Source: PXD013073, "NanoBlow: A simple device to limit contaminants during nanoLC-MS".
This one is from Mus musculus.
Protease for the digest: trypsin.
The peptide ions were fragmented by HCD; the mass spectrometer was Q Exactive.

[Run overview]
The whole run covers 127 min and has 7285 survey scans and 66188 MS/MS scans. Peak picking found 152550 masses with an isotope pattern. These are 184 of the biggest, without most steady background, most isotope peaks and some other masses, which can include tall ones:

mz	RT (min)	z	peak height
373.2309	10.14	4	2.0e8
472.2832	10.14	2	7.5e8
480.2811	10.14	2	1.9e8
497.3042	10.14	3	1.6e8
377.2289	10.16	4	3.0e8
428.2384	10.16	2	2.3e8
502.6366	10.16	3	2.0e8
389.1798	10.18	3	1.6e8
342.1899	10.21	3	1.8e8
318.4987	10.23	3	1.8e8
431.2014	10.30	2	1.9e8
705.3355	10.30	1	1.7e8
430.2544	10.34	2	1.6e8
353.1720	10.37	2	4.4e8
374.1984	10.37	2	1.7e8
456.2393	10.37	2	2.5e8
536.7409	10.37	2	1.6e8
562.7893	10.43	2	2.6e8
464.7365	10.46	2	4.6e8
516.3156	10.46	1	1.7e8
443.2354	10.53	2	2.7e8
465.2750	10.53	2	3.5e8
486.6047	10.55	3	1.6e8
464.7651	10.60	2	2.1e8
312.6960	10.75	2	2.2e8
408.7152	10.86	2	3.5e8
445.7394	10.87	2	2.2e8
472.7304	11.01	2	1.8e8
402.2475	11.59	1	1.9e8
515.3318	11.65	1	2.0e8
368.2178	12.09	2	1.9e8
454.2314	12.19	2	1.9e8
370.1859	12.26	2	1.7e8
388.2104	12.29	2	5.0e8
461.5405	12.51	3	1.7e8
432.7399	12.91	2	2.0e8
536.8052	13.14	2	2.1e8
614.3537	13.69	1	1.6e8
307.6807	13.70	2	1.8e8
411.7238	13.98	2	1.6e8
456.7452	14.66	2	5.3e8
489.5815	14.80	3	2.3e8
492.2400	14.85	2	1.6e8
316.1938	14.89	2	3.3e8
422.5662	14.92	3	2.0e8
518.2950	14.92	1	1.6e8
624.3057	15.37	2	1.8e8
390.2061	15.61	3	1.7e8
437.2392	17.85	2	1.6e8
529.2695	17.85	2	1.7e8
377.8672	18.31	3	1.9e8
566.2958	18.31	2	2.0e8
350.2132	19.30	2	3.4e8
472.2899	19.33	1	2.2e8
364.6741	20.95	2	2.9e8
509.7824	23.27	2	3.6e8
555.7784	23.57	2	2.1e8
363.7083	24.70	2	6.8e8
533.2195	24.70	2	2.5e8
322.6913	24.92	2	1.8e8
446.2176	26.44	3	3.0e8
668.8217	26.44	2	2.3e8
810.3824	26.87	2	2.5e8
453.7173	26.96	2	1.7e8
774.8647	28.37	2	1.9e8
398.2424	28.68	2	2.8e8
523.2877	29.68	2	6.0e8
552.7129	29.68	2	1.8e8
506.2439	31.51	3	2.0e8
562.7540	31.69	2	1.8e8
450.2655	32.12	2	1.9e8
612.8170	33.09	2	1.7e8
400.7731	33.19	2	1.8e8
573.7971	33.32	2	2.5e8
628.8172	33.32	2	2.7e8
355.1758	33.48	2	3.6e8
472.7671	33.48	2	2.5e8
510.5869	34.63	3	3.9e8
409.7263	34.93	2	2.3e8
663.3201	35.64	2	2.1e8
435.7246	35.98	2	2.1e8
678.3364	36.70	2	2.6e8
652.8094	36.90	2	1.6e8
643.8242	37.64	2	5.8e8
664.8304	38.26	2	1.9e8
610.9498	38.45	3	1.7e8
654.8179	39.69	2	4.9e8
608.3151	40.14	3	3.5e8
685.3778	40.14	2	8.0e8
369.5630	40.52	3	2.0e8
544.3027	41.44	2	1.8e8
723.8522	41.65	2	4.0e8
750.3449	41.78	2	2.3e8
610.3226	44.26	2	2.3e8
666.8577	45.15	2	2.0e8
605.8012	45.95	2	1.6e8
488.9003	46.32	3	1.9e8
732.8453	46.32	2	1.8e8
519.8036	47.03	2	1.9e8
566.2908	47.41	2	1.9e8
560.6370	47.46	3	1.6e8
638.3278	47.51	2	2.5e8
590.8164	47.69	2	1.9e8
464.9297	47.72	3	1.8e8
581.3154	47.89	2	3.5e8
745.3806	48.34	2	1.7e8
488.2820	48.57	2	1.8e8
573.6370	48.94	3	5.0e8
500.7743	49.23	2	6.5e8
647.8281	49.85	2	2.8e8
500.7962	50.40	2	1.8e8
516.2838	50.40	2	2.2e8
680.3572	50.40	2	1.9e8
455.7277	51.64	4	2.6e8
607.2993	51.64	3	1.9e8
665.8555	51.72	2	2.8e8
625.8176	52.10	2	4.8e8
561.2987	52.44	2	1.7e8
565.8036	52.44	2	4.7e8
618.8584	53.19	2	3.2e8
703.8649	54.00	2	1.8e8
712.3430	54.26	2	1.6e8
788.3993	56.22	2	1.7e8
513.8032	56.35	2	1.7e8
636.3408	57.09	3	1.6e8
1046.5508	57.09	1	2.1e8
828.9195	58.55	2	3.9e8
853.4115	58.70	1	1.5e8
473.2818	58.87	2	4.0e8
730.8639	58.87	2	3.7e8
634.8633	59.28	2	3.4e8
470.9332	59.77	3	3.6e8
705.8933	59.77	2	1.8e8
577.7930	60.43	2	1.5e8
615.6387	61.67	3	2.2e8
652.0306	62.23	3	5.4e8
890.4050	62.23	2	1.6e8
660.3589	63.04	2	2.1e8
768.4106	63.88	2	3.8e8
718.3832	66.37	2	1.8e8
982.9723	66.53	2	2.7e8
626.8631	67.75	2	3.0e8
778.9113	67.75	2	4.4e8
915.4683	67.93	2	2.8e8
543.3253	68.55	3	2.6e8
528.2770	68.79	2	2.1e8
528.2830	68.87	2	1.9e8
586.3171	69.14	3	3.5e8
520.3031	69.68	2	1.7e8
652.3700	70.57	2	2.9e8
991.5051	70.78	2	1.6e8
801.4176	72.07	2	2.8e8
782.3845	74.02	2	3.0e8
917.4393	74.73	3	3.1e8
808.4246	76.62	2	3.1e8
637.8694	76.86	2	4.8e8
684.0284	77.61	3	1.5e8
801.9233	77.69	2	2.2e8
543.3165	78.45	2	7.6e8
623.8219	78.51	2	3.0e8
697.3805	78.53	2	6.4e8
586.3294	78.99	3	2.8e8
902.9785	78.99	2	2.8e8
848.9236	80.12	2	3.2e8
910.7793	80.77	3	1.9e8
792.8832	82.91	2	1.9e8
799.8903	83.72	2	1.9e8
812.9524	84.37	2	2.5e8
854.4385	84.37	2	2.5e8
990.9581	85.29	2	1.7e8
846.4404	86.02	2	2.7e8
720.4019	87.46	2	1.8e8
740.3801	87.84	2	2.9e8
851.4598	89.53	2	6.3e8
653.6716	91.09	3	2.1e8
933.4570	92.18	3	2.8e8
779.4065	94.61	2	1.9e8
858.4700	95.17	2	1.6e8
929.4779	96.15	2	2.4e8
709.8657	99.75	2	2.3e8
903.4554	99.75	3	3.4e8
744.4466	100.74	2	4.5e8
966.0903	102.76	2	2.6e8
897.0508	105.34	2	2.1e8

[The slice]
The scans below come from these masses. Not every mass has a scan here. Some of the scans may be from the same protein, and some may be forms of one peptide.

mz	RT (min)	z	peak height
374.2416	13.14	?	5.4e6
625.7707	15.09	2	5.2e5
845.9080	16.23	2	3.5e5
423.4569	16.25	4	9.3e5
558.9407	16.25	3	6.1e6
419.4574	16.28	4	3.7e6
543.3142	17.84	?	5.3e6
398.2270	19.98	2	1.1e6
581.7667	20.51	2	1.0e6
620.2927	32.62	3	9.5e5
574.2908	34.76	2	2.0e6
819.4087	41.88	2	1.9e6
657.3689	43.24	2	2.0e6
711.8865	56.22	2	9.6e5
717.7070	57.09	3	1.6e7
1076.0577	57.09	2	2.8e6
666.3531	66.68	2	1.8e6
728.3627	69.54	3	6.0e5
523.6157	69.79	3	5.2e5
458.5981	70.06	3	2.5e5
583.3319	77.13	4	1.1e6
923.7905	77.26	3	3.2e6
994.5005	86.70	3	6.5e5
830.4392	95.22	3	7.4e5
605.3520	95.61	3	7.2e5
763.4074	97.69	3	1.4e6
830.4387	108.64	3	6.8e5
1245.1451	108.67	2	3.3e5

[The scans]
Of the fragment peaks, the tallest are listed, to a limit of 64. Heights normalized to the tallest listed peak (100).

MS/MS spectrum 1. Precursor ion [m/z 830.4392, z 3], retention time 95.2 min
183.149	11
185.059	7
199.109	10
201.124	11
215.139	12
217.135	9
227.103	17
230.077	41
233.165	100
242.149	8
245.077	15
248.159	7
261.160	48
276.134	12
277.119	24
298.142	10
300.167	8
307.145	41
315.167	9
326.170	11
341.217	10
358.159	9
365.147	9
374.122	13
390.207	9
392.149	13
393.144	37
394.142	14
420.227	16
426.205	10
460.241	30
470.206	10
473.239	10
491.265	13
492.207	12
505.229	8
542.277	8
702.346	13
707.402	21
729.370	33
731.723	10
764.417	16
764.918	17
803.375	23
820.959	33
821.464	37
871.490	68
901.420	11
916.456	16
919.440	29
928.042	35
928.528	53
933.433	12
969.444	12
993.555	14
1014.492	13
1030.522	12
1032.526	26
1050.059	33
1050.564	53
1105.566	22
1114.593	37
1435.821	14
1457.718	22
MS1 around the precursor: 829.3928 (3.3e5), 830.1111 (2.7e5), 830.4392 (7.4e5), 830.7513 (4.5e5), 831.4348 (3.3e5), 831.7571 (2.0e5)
Explained peaks: 307.145 -> y2, 420.227 -> y3, 491.265 -> y4, 928.528 -> y8, 764.417 -> y13^2+, 820.959 -> y14^2+, 871.490 -> y15^2+, 928.042 -> y16^2+, 1050.059 -> y18^2+, 1114.593 -> y19^2+, 261.160 -> b2, 390.207 -> b3, 505.229 -> b4, 1105.566 -> y19-18^2+, 233.165 -> a2, 215.139 -> internal LT, 230.077 -> internal DN, 242.149 -> internal QL, 245.077 -> internal ED, 277.119 -> internal FE, 341.217 -> internal QLV, 358.159 -> internal DEL, 374.122 -> internal EDE, 764.918 -> y13^2+ 13C, 821.464 -> y14^2+ 13C, 1050.564 -> y18^2+ 13C
Top candidate: LFEDELTLDNLTRPQLVALC(cam)K via the M+1 peak (fairly high)

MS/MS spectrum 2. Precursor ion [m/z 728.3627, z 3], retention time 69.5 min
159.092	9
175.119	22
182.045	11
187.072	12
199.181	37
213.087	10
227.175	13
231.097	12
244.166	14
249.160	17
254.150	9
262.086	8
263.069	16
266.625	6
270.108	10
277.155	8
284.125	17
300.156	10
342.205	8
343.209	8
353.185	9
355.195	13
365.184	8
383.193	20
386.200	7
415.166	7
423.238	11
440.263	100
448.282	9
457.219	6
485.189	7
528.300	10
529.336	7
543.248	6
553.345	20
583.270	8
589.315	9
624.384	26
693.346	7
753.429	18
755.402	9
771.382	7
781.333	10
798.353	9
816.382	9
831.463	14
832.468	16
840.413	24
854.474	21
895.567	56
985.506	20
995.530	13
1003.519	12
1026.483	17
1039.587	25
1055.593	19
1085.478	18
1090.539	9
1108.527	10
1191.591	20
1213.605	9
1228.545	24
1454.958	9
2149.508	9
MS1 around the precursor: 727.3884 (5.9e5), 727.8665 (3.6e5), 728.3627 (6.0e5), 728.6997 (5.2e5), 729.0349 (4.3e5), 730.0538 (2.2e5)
Explained peaks: 175.119 -> y1, 343.209 -> y3, 440.263 -> y4, 553.345 -> y5, 624.384 -> y6, 753.429 -> y7, 854.474 -> y8, 985.506 -> y9, 816.382 -> b7, 1085.478 -> b10, 423.238 -> y4-17, 353.185 -> b3-17, 270.108 -> internal PDG, 383.193 -> internal PDGI
Top candidate: QLQEETSPDGIMTEALPPAR (high)

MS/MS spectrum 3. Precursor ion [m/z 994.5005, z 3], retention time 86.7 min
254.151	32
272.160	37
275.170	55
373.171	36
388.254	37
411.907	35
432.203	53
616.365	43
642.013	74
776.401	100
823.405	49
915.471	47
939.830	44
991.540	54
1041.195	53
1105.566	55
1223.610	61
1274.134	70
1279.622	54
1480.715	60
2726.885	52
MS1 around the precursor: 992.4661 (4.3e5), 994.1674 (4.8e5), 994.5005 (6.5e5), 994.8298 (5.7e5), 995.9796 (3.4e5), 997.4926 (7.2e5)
Explained peaks: 275.170 -> y3, 388.254 -> y4, 616.365 -> y6, 776.401 -> y7, 1105.566 -> y10, 1279.622 -> y12, 1480.715 -> y15, 1223.610 -> y24^2+, 1274.134 -> y25^2+, 272.160 -> b3, 823.405 -> b16^2+, 254.151 -> b3-18
Top candidate: IGTYTGPLQ(deam)HGIVYSGGSSDTIC(cam)DLLGAK (medium); or IGTYTGPLQHGIVYSGGSSDTIC(cam)DLLGAK via the M+1 peak (very low)

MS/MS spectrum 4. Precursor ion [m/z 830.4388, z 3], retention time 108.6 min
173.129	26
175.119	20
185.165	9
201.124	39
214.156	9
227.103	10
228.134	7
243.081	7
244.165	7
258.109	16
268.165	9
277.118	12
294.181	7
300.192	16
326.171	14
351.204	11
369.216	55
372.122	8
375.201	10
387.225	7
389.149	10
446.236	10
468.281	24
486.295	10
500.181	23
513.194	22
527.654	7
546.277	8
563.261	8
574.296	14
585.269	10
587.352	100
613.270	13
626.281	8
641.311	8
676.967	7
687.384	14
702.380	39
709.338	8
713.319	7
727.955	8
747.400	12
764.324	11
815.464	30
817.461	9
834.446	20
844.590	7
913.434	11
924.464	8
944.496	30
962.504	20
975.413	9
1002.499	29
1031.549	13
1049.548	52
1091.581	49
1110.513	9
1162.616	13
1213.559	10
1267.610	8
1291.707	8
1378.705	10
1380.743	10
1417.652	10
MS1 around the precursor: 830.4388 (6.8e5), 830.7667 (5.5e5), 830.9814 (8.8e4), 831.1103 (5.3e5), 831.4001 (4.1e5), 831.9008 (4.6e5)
Explained peaks: 175.119 -> y1, 587.352 -> y5, 294.181 -> y5^2+, 702.380 -> y6, 815.464 -> y7, 944.496 -> y8, 1091.581 -> y9, 1291.707 -> y11, 1378.705 -> y12, 1002.499 -> y18^2+, 201.124 -> b2, 300.192 -> b3, 387.225 -> b4, 486.295 -> b5, 369.216 -> b4-18, 468.281 -> b5-18, 1267.610 -> b13-18, 173.129 -> a2, 227.103 -> internal PE, 277.118 -> internal FE, 326.171 -> internal VPE, 513.194 -> internal PEGND, 626.281 -> internal PEGNDI
Top candidate: SLVSVPEGNDISSIFELDPTTLR (high)

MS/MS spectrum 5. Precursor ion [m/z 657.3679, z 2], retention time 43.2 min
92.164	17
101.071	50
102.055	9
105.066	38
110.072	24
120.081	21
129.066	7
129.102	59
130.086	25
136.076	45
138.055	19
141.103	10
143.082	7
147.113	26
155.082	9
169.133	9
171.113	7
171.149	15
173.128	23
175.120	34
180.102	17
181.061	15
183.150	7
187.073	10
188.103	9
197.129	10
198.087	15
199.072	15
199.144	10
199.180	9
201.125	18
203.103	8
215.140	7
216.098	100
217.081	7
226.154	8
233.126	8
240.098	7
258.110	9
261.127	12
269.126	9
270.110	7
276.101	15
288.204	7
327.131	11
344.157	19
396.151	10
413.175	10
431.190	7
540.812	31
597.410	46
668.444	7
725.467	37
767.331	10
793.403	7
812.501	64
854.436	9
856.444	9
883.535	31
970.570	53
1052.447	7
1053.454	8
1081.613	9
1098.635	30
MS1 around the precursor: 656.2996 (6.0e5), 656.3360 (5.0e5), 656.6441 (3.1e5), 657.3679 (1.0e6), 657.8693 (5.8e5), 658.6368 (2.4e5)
Explained peaks: 175.120 -> y1, 288.204 -> y2, 597.410 -> y5, 668.444 -> y6, 725.467 -> y7, 812.501 -> y8, 883.535 -> y9, 970.570 -> y10, 1098.635 -> y11, 216.098 -> b2, 344.157 -> b3, 431.190 -> b4, 1081.613 -> y11-17, 540.812 -> y11-18^2+, 198.087 -> b2-18, 199.072 -> b2-17, 327.131 -> b3-17, 413.175 -> b4-18, 188.103 -> a2, 129.066 -> internal GA, 169.133 -> internal PV-28, 197.129 -> internal PV, 101.071 -> imm(Q)
Top candidate: SQQSASGAPVLLR (high)

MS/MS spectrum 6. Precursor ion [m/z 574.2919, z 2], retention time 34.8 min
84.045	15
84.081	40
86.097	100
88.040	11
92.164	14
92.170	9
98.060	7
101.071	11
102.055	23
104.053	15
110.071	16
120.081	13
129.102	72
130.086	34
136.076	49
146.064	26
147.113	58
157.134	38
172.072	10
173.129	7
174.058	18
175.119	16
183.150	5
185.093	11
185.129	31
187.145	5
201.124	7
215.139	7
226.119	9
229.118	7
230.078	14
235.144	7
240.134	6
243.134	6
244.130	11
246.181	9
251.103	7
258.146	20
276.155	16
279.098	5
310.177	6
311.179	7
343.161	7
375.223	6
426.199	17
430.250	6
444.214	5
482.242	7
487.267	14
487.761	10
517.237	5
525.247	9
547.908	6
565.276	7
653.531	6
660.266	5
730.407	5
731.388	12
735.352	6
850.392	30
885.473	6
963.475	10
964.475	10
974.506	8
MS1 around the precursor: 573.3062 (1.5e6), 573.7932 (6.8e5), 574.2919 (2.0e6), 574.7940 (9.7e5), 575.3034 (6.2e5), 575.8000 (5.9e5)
Explained peaks: no assignments
Top candidate: no confident match

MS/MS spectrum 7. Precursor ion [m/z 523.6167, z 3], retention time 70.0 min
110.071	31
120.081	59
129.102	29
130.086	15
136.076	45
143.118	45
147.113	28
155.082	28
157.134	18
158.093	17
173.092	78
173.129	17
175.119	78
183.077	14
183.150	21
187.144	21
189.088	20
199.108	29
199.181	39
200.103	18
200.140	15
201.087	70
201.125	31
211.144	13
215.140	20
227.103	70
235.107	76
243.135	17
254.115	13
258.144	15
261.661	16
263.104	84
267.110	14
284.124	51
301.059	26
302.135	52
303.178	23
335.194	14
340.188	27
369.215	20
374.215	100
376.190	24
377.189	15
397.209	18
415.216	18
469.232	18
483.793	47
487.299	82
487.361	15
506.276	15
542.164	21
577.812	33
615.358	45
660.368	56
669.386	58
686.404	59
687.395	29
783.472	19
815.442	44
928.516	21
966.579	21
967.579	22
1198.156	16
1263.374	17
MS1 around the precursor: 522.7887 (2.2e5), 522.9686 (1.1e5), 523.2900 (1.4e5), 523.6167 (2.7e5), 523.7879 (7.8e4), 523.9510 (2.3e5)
Explained peaks: 175.119 -> y1, 303.178 -> y2, 374.215 -> y3, 487.299 -> y4, 615.358 -> y5, 815.442 -> y7, 928.516 -> y8, 577.812 -> y10^2+, 201.087 -> b2, 302.135 -> b3, 415.216 -> b4, 158.093 -> y1-17, 183.077 -> b2-18, 284.124 -> b3-18, 397.209 -> b4-18, 173.092 -> a2, 340.188 -> internal LPE, 469.232 -> internal PEIE
Top candidate: AETLPEIEAQLAQR (high)

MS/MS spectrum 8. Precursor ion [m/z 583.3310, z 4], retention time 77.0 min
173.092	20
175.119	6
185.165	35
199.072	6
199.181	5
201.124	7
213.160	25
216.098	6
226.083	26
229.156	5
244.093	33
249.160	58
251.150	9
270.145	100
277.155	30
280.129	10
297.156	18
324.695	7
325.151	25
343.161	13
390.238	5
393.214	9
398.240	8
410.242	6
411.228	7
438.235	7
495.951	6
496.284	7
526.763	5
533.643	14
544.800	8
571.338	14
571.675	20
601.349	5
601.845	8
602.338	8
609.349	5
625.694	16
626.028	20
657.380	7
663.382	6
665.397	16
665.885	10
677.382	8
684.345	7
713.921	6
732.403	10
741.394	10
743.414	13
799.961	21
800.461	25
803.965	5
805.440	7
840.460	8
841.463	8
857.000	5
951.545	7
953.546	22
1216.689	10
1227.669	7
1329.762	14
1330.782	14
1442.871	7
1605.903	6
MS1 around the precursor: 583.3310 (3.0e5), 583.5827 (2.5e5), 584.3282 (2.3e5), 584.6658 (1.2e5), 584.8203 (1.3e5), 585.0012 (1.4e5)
Explained peaks: 173.092 -> y2, 270.145 -> y3, 398.240 -> y4, 324.695 -> y6^2+, 743.414 -> y15^2+, 495.951 -> y15^3+, 799.961 -> y16^2+, 533.643 -> y16^3+, 571.338 -> y17^3+, 625.694 -> y18^3+, 663.382 -> y19^3+, 244.093 -> b2, 343.161 -> b3, 226.083 -> b2-18, 325.151 -> b3-18, 438.235 -> b4-18, 741.394 -> b14-17^2+, 216.098 -> a2, 185.165 -> internal VI-28, 213.160 -> internal VI, 249.160 -> internal IY-28, 251.150 -> internal IH, 277.155 -> internal IY, 390.238 -> internal IYI, 496.284 -> y15^3+ 13C, 571.675 -> y17^3+ 13C, 626.028 -> y18^3+ 13C, 800.461 -> y16^2+ 13C
Top candidate: ENVIYILAARPNSGAIHLKPPG (fairly high)

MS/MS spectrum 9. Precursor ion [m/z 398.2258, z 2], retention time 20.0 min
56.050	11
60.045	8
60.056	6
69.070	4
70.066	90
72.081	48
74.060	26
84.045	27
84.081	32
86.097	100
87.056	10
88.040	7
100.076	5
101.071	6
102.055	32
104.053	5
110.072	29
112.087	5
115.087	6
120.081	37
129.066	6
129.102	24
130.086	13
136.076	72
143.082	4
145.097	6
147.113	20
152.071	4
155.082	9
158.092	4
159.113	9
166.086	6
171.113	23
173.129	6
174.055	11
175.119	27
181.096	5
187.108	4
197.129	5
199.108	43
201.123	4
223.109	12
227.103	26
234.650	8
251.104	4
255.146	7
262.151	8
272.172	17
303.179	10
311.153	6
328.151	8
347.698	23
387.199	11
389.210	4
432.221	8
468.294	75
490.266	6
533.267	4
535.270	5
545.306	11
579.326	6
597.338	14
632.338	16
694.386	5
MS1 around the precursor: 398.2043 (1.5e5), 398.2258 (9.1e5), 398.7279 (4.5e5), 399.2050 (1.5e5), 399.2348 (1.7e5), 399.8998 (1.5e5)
Explained peaks: 175.119 -> y1, 272.172 -> y2, 468.294 -> y4, 234.650 -> y4^2+, 597.338 -> y5, 694.386 -> y6, 347.698 -> y6^2+, 199.108 -> b2, 328.151 -> b3, 158.092 -> y1-17, 255.146 -> y2-17, 579.326 -> y5-18, 181.096 -> b2-18, 74.060 -> a1, 171.113 -> a2, 70.066 -> imm(P), 72.081 -> imm(V), 84.045 -> imm(E-18), 102.055 -> imm(E), 112.087 -> imm(R-17)
Top candidate: TPEPVPR (high)

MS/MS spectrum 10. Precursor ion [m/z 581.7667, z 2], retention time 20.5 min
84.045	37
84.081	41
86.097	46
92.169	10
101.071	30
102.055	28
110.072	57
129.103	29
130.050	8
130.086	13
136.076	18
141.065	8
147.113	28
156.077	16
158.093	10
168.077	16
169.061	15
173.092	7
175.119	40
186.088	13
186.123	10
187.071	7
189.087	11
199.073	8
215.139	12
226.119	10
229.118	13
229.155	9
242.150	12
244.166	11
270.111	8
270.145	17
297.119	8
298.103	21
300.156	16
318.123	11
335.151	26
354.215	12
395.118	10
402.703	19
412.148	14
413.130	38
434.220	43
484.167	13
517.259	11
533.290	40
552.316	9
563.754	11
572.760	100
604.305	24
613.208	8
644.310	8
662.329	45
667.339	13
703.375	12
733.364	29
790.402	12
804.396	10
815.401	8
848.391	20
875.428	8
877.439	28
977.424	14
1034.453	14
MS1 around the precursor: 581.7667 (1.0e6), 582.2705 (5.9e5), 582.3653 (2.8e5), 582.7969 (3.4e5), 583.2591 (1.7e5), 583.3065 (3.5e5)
Explained peaks: 175.119 -> y1, 335.151 -> y2, 434.220 -> y3, 533.290 -> y4, 662.329 -> y5, 733.364 -> y6, 848.391 -> y7, 977.424 -> y8, 1034.453 -> y9, 186.088 -> b2, 318.123 -> y2-17, 644.310 -> y5-18, 168.077 -> b2-18, 169.061 -> b2-17, 297.119 -> b3-18, 298.103 -> b3-17, 412.148 -> b4-18, 413.130 -> b4-17, 484.167 -> b5-17, 613.208 -> b6-17, 101.071 -> a1, 158.093 -> a2, 572.760 -> p-18^2+, 187.071 -> internal GE, 229.118 -> internal EV, 300.156 -> internal AEV, 84.045 -> imm(E-18), 102.055 -> imm(E)
Top candidate: QGEDAEVVC(cam)R (high)

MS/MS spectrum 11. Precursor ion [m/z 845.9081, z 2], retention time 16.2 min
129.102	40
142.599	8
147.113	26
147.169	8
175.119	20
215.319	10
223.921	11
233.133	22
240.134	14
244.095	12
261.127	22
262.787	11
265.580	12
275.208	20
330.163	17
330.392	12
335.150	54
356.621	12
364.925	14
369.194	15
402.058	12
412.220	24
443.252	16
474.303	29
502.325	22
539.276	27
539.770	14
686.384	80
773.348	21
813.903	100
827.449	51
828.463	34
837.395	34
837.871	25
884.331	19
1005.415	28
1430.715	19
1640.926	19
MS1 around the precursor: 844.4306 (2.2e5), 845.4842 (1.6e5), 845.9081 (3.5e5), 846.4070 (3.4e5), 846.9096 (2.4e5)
Explained peaks: 147.113 -> y1, 275.208 -> y2, 474.303 -> y4, 686.384 -> y6, 261.127 -> b2, 1005.415 -> b9, 129.102 -> y1-18, 233.133 -> a2, 813.903 -> p-64^2+, 837.395 -> p-17^2+, 244.095 -> internal GGE
Top candidate: M(ox)LGGEEEKDPDAQKK (fairly high)

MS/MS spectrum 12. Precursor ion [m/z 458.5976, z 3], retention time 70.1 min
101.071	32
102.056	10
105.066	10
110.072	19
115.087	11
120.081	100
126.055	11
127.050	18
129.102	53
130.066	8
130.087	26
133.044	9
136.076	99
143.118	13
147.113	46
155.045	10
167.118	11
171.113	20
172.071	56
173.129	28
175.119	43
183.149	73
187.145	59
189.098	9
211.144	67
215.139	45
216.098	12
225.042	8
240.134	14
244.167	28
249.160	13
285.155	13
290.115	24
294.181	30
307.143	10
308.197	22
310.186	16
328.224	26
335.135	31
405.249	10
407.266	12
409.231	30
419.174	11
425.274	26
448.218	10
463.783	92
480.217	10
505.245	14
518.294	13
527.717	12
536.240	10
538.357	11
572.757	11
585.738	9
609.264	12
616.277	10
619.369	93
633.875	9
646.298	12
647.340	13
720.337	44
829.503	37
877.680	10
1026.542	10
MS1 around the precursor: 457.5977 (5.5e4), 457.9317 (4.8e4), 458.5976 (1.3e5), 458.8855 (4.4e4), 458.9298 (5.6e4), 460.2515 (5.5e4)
Explained peaks: 175.119 -> y1, 409.231 -> y3, 619.369 -> y5, 310.186 -> y5^2+, 829.503 -> y7, 463.783 -> y8^2+, 172.071 -> b2, 335.135 -> b3, 448.218 -> b4, 155.045 -> b2-17, 307.143 -> a3, 308.197 -> internal LPP, 405.249 -> internal PPLP, 110.072 -> imm(H), 136.076 -> imm(Y)
Top candidate: GNYLPPLPLPHR (high)

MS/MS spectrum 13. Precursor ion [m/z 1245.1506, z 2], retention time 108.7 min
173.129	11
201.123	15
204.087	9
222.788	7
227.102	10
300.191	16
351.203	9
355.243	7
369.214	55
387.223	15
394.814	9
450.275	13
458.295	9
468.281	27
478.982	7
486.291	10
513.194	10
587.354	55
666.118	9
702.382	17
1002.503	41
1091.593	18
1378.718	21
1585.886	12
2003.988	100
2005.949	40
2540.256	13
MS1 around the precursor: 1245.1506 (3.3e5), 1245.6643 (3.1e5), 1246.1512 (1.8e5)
Same neutral mass as scan 4, in a different charge state and at about the same time. The peaks in common include that scan's b2, b3, b4, b5, y5, y6, y12 and y18^2+.
Explained peaks: 587.354 -> y5, 702.382 -> y6, 1378.718 -> y12, 2003.988 -> y18, 1002.503 -> y18^2+, 201.123 -> b2, 300.191 -> b3, 387.223 -> b4, 486.291 -> b5, 369.214 -> b4-18, 468.281 -> b5-18, 173.129 -> a2, 458.295 -> a5, 227.102 -> internal PE, 513.194 -> internal PEGND
Top candidate: SLVSVPEGNDISSIFELDPTTLR (fairly high)

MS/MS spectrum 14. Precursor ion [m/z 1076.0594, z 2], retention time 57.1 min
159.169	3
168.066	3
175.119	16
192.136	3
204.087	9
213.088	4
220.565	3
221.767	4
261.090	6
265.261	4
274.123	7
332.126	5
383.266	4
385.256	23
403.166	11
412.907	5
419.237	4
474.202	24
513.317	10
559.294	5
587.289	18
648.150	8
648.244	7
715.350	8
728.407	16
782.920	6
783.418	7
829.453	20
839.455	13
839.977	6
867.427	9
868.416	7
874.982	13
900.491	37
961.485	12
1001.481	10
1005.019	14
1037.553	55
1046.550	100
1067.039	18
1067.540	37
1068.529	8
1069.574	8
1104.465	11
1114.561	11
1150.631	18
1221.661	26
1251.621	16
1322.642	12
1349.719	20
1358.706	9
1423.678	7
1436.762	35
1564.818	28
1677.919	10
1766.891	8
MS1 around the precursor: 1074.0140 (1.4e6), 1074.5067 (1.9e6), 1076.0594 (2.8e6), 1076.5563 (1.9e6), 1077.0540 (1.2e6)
Explained peaks: 175.119 -> y1, 385.256 -> y3, 513.317 -> y4, 728.407 -> y6, 829.453 -> y7, 900.491 -> y8, 1037.553 -> y9, 1150.631 -> y10, 1221.661 -> y11, 1349.719 -> y12, 1436.762 -> y13, 1564.818 -> y14, 782.920 -> y14^2+, 1677.919 -> y15, 839.455 -> y15^2+, 874.982 -> y16^2+, 1005.019 -> y18^2+, 274.123 -> b3, 403.166 -> b4, 474.202 -> b5, 587.289 -> b6, 715.350 -> b7, 1001.481 -> b10, 1114.561 -> b11, 1251.621 -> b12, 1322.642 -> b13, 559.294 -> a6, 1067.039 -> p-18^2+, 1067.540 -> p-17^2+, 261.090 -> internal ME, 332.126 -> internal AME, 783.418 -> y14^2+ 13C
Top candidate: AAMEALQSQALHATSQQPLR (high)

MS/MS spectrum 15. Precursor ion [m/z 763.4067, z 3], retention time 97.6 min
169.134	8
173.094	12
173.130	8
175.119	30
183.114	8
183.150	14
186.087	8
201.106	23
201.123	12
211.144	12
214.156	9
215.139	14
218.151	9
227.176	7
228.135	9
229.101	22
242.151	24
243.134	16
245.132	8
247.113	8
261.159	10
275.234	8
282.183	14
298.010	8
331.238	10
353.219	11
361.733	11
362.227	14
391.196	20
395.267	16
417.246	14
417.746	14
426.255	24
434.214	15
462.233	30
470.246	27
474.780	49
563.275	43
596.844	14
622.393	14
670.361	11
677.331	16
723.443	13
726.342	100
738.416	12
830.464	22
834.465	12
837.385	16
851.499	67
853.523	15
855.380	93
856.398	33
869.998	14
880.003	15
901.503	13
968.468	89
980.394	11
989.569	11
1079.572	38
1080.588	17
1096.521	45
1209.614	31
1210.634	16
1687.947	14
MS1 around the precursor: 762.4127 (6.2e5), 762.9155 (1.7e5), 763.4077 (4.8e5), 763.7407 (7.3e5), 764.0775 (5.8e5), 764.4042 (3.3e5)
Explained peaks: 175.119 -> y1, 391.196 -> y3, 462.233 -> y4, 563.275 -> y5, 726.342 -> y6, 855.380 -> y7, 968.468 -> y8, 1096.521 -> y9, 1209.614 -> y10, 211.144 -> b2, 282.183 -> b3, 395.267 -> b4, 622.393 -> b6, 723.443 -> b7, 851.499 -> b8, 1079.572 -> b10, 837.385 -> y7-18, 834.465 -> b8-17, 183.150 -> a2, 173.094 -> internal TA, 201.106 -> internal PM-28, 214.156 -> internal LQ-28, 215.139 -> internal LE-28, 227.176 -> internal LL, 228.135 -> internal LN, 229.101 -> internal PM, 242.151 -> internal LQ, 243.134 -> internal LE, 245.132 -> internal ML, 470.246 -> internal QPML
Top candidate: IPALLNTQPMLQLEYTATDR (high)

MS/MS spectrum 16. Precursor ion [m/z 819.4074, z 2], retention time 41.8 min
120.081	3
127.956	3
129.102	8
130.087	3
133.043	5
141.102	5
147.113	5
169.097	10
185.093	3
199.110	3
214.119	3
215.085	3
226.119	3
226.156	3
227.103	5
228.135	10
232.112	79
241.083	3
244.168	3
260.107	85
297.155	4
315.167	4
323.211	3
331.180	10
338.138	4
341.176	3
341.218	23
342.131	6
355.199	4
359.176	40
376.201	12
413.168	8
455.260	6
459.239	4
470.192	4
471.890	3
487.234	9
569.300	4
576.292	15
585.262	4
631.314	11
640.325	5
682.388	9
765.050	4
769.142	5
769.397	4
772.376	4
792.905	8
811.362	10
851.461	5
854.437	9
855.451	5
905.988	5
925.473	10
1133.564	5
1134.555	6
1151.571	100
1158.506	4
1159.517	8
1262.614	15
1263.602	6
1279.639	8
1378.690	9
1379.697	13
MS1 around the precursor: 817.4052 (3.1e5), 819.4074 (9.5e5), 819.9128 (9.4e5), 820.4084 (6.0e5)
Explained peaks: 147.113 -> y1, 244.168 -> y2, 341.218 -> y3, 455.260 -> y4, 569.300 -> y5, 682.388 -> y6, 854.437 -> y8, 925.473 -> y9, 1151.571 -> y11, 576.292 -> y11^2+, 1279.639 -> y12, 640.325 -> y12^2+, 1378.690 -> y13, 260.107 -> b2, 359.176 -> b3, 487.234 -> b4, 129.102 -> y1-18, 130.087 -> y1-17, 226.156 -> y2-18, 1133.564 -> y11-18, 1134.555 -> y11-17, 1262.614 -> y12-17, 631.314 -> y12-18^2+, 133.043 -> a1, 232.112 -> a2, 331.180 -> a3, 459.239 -> a4, 199.110 -> internal PE-28, 226.119 -> internal QP, 227.103 -> internal PE, 228.135 -> internal VQ, 470.192 -> internal PEAGD, 1379.697 -> y13 13C
Top candidate: C(cam)VVQPEAGDLNNPPK (high)

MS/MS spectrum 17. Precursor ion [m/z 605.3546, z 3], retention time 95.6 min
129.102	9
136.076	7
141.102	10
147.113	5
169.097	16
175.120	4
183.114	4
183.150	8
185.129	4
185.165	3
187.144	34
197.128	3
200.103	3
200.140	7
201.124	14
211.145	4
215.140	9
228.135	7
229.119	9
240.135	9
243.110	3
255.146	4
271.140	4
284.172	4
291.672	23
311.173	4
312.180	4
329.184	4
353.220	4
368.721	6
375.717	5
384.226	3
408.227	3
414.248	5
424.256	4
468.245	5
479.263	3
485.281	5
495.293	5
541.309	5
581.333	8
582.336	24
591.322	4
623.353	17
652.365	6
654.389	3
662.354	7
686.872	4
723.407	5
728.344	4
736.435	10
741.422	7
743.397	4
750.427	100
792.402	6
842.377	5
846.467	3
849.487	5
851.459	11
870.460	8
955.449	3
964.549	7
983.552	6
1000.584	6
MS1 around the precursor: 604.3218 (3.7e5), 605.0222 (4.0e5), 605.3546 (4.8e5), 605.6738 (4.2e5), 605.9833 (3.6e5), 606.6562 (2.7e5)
Explained peaks: 175.120 -> y1, 414.248 -> y4, 485.281 -> y5, 582.336 -> y6, 291.672 -> y6^2+, 750.427 -> y8, 375.717 -> y8^2+, 849.487 -> y9, 229.119 -> b2, 468.245 -> b5, 581.333 -> b6, 652.365 -> b7, 723.407 -> b8, 851.459 -> b9, 964.549 -> b10, 255.146 -> y2-17, 201.124 -> a2, 141.102 -> internal PA-28, 169.097 -> internal PA, 185.129 -> internal AL, 197.128 -> internal VP, 200.103 -> internal AQ, 240.135 -> internal PAA, 271.140 -> internal AAQ, 311.173 -> internal APAA, 353.220 -> internal PAAL, 384.226 -> internal LAAQ, 408.227 -> internal PAPAA, 424.256 -> internal PAALA, 479.263 -> internal PAPAAA, 495.293 -> internal PAALAA
Top candidate: LDPAALAAQLVPAPAAAPR via the M+1 peak (fairly high)

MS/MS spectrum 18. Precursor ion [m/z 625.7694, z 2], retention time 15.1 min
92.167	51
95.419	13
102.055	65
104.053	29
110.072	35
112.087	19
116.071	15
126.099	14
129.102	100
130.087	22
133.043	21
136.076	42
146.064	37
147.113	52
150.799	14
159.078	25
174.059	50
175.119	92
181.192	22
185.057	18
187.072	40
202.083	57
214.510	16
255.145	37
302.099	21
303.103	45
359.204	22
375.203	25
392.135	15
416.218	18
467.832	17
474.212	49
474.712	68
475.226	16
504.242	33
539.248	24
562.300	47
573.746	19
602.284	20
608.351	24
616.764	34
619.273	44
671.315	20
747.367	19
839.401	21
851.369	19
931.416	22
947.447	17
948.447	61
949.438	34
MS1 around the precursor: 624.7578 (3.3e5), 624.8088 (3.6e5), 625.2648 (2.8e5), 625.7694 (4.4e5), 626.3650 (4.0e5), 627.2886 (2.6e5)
Explained peaks: 175.119 -> y1, 375.203 -> y3, 504.242 -> y4, 619.273 -> y5, 747.367 -> y6, 948.447 -> y8, 539.248 -> y9^2+, 174.059 -> b1, 303.103 -> b2, 931.416 -> y8-17, 146.064 -> a1, 616.764 -> p-18^2+, 102.055 -> imm(E), 104.053 -> imm(M), 112.087 -> imm(R-17)
Top candidate: (ac)-MESNKDEAER (high)

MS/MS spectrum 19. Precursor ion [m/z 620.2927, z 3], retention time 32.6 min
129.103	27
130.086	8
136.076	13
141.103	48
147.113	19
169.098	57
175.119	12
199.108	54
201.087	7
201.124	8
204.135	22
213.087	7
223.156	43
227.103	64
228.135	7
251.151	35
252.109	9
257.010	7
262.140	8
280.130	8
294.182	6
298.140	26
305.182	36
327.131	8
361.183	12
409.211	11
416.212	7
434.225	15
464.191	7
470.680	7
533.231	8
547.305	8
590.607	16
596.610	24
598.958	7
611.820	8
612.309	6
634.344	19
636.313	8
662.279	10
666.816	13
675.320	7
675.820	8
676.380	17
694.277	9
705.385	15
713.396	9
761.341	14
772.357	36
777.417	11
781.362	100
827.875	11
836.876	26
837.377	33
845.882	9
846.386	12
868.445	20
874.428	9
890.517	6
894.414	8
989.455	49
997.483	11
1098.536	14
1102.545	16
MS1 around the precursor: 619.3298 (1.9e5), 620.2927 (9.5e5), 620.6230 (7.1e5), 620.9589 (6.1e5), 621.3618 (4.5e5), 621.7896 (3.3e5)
Explained peaks: 147.113 -> y1, 204.135 -> y2, 305.182 -> y3, 434.225 -> y4, 547.305 -> y5, 634.344 -> y6, 705.385 -> y7, 868.445 -> y8, 997.483 -> y9, 1098.536 -> y10, 675.320 -> y12^2+, 781.362 -> y14^2+, 845.882 -> y15^2+, 894.414 -> y16^2+, 596.610 -> y16^3+, 169.098 -> b2, 298.140 -> b3, 129.103 -> y1-18, 130.086 -> y1-17, 416.212 -> y4-18, 666.816 -> y12-17^2+, 772.357 -> y14-18^2+, 836.876 -> y15-18^2+, 837.377 -> y15-17^2+, 280.130 -> b3-18, 141.103 -> a2, 199.108 -> internal PE-28, 201.124 -> internal SI, 213.087 -> internal PN(deam), 227.103 -> internal PE, 252.109 -> internal NH, 327.131 -> internal PN(deam)N, 464.191 -> internal PN(deam)NH, 694.277 -> internal PN(deam)NHTE, 136.076 -> imm(Y), 675.820 -> y12^2+ 13C, 846.386 -> y15^2+ 13C
Top candidate: APEPN(deam)NHTEYASIETGK (medium); or APEPNN(deam)HTEYASIETGK (very low)

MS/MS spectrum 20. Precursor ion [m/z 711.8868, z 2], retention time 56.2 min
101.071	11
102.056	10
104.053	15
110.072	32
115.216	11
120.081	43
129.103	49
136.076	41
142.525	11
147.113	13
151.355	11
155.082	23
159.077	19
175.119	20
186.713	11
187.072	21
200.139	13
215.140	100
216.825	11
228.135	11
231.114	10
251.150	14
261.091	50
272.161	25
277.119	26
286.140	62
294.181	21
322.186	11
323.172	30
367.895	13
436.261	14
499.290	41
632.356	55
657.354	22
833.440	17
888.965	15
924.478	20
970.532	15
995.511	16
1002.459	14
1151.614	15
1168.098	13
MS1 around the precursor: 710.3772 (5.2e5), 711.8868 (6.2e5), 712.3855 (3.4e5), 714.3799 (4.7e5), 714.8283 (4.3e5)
Explained peaks: 215.140 -> y2, 272.161 -> y3, 200.139 -> b2, 499.290 -> b5, 924.478 -> b10, 1151.614 -> b12, 102.056 -> imm(E)
Top candidate: KADALPEGAALNGPV (fairly high)

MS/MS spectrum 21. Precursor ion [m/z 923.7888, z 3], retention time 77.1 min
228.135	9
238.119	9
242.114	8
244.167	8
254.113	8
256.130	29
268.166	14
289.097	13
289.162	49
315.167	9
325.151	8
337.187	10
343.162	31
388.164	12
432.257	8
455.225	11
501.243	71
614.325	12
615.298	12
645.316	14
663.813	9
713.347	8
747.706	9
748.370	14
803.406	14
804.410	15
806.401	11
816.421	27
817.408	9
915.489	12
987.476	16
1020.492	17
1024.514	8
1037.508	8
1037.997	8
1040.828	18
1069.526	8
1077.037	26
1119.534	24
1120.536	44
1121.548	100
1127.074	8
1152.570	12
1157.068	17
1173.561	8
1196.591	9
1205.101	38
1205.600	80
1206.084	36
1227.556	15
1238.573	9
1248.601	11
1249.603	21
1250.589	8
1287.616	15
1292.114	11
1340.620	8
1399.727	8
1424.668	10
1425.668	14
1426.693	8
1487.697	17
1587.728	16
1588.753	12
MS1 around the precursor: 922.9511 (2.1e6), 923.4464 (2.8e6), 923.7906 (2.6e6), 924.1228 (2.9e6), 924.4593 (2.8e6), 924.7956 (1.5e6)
Explained peaks: 289.162 -> y2, 501.243 -> y4, 614.325 -> y5, 816.421 -> y7, 915.489 -> y8, 1173.561 -> y10, 1287.616 -> y11, 1424.668 -> y12, 1587.728 -> y13, 987.476 -> y16^2+, 1205.101 -> y21^2+, 1248.601 -> y22^2+, 1292.114 -> y23^2+, 1069.526 -> b11, 1196.591 -> y21-17^2+, 256.130 -> b3-18, 343.162 -> b4-18, 268.166 -> internal PAV, 337.187 -> internal PAPA, 1205.600 -> y21^2+ 13C, 1425.668 -> y12 13C
Top candidate: VSSSPAPAVSWLYHNEEVTTIPDNR (high)

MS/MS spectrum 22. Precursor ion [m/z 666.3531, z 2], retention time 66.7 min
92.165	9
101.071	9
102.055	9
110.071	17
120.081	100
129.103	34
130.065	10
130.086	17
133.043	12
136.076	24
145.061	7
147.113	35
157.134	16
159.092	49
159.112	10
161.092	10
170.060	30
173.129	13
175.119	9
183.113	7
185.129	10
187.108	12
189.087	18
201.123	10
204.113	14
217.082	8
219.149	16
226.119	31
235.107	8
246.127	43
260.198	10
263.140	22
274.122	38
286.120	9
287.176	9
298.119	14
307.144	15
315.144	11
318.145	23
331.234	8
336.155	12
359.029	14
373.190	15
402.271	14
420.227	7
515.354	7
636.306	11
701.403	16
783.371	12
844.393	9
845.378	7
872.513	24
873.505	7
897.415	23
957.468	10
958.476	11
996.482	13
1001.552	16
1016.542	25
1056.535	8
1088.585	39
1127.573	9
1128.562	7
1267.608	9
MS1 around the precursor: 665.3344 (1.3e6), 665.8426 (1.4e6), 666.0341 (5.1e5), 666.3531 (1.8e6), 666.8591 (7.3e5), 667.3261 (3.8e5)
Explained peaks: 147.113 -> y1, 260.198 -> y2, 331.234 -> y3, 402.271 -> y4, 515.354 -> y5, 872.513 -> y8, 1001.552 -> y9, 1088.585 -> y10, 145.061 -> b2, 129.103 -> y1-18, 130.086 -> y1-17, 226.119 -> b3-18, 102.055 -> imm(E)
Top candidate: GSVSEDELIAAIK (fairly high)

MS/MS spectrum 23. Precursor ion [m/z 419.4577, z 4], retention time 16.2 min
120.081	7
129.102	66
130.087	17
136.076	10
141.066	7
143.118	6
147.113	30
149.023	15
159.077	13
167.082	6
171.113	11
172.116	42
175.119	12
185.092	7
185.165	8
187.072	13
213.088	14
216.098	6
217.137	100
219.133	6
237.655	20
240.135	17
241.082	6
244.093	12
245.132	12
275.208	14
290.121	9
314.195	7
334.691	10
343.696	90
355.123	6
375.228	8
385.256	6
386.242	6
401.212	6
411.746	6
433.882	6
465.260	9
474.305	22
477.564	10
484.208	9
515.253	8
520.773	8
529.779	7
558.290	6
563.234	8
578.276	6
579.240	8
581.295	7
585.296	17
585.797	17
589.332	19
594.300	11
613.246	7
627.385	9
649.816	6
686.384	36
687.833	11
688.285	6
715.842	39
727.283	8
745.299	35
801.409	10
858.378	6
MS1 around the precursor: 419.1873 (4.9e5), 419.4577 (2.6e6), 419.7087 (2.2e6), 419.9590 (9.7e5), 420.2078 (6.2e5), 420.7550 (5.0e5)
Compared with scan 11, this peptide measures about 16.00 Da lighter. Shared peaks include that scan's y1, y2, y4 and y6. Shifted by that mass: that scan's b2 to 245.132.
Explained peaks: 147.113 -> y1, 275.208 -> y2, 474.305 -> y4, 237.655 -> y4^2+, 589.332 -> y5, 686.384 -> y6, 343.696 -> y6^2+, 801.409 -> y7, 401.212 -> y7^2+, 465.260 -> y8^2+, 529.779 -> y9^2+, 594.300 -> y10^2+, 715.842 -> y13^2+, 477.564 -> y13^3+, 245.132 -> b2, 129.102 -> y1-18, 130.087 -> y1-17, 385.256 -> y3-18, 386.242 -> y3-17, 334.691 -> y6-18^2+, 520.773 -> y9-18^2+, 585.296 -> y10-18^2+, 649.816 -> y11-18^2+, 217.137 -> a2, 143.118 -> internal LG-28, 159.077 -> internal GE-28, 171.113 -> internal LG, 185.092 -> internal DP-28, 187.072 -> internal GE, 213.088 -> internal DP, 244.093 -> internal GGE, 585.797 -> y10-18^2+ 13C
Top candidate: MLGGEEEKDPDAQKK (high)

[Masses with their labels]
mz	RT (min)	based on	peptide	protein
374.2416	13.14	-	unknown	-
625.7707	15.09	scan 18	(ac)-MESNKDEAER	Dnajb12
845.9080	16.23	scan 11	M(ox)LGGEEEKDPDAQKK	Cplx2
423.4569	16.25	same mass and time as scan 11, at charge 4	M(ox)LGGEEEKDPDAQKK	Cplx2
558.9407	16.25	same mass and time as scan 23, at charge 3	MLGGEEEKDPDAQKK	Cplx2
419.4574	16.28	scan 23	MLGGEEEKDPDAQKK	Cplx2
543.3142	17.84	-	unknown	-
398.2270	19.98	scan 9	TPEPVPR	Septin9
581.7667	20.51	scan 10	QGEDAEVVC(cam)R	Ncam2
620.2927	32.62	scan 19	APEPN(deam)NHTEYASIETGK (site uncertain)	Sirpa
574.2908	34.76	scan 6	unknown	-
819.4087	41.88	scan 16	C(cam)VVQPEAGDLNNPPK	Itpr1
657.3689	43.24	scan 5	SQQSASGAPVLLR	Ethe1
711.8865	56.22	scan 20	KADALPEGAALNGPV	Ppp6r2
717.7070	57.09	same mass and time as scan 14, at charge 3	AAMEALQSQALHATSQQPLR	Septin8
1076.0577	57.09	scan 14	AAMEALQSQALHATSQQPLR	Septin8
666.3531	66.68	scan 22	GSVSEDELIAAIK	Rtn1
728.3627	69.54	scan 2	QLQEETSPDGIMTEALPPAR	Ndufb9
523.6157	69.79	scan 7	AETLPEIEAQLAQR	Ppfia3
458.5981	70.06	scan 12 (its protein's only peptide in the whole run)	GNYLPPLPLPHR	Mrpl17 (rests on one peptide)
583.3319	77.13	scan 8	ENVIYILAARPNSGAIHLKPPG	Phf24
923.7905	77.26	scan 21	VSSSPAPAVSWLYHNEEVTTIPDNR	Ncam2
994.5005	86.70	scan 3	IGTYTGPLQ(deam)HGIVYSGGSSDTIC(cam)DLLGAK (uncertain)	Nt5c2, if the peptide is right
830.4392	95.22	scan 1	LFEDELTLDNLTRPQLVALC(cam)K via the M+1 peak	Letm1
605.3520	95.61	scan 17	LDPAALAAQLVPAPAAAPR via the M+1 peak	-
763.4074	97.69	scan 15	IPALLNTQPMLQLEYTATDR	Fasn
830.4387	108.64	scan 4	SLVSVPEGNDISSIFELDPTTLR	Itpr1
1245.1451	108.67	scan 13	SLVSVPEGNDISSIFELDPTTLR	Itpr1

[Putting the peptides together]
- Scans 4, 13 and 16: 2 peptides of Inositol 1,4,5-trisphosphate-gated calcium channel ITPR1 (Itpr1, P11881). These scans cover residues 37-51 and 354-376 of its 2749 residues.
- Scans 10 and 21: 2 peptides of Neural cell adhesion molecule 2 (Ncam2, O35136). These scans cover residues 128-162 of its 837 residues.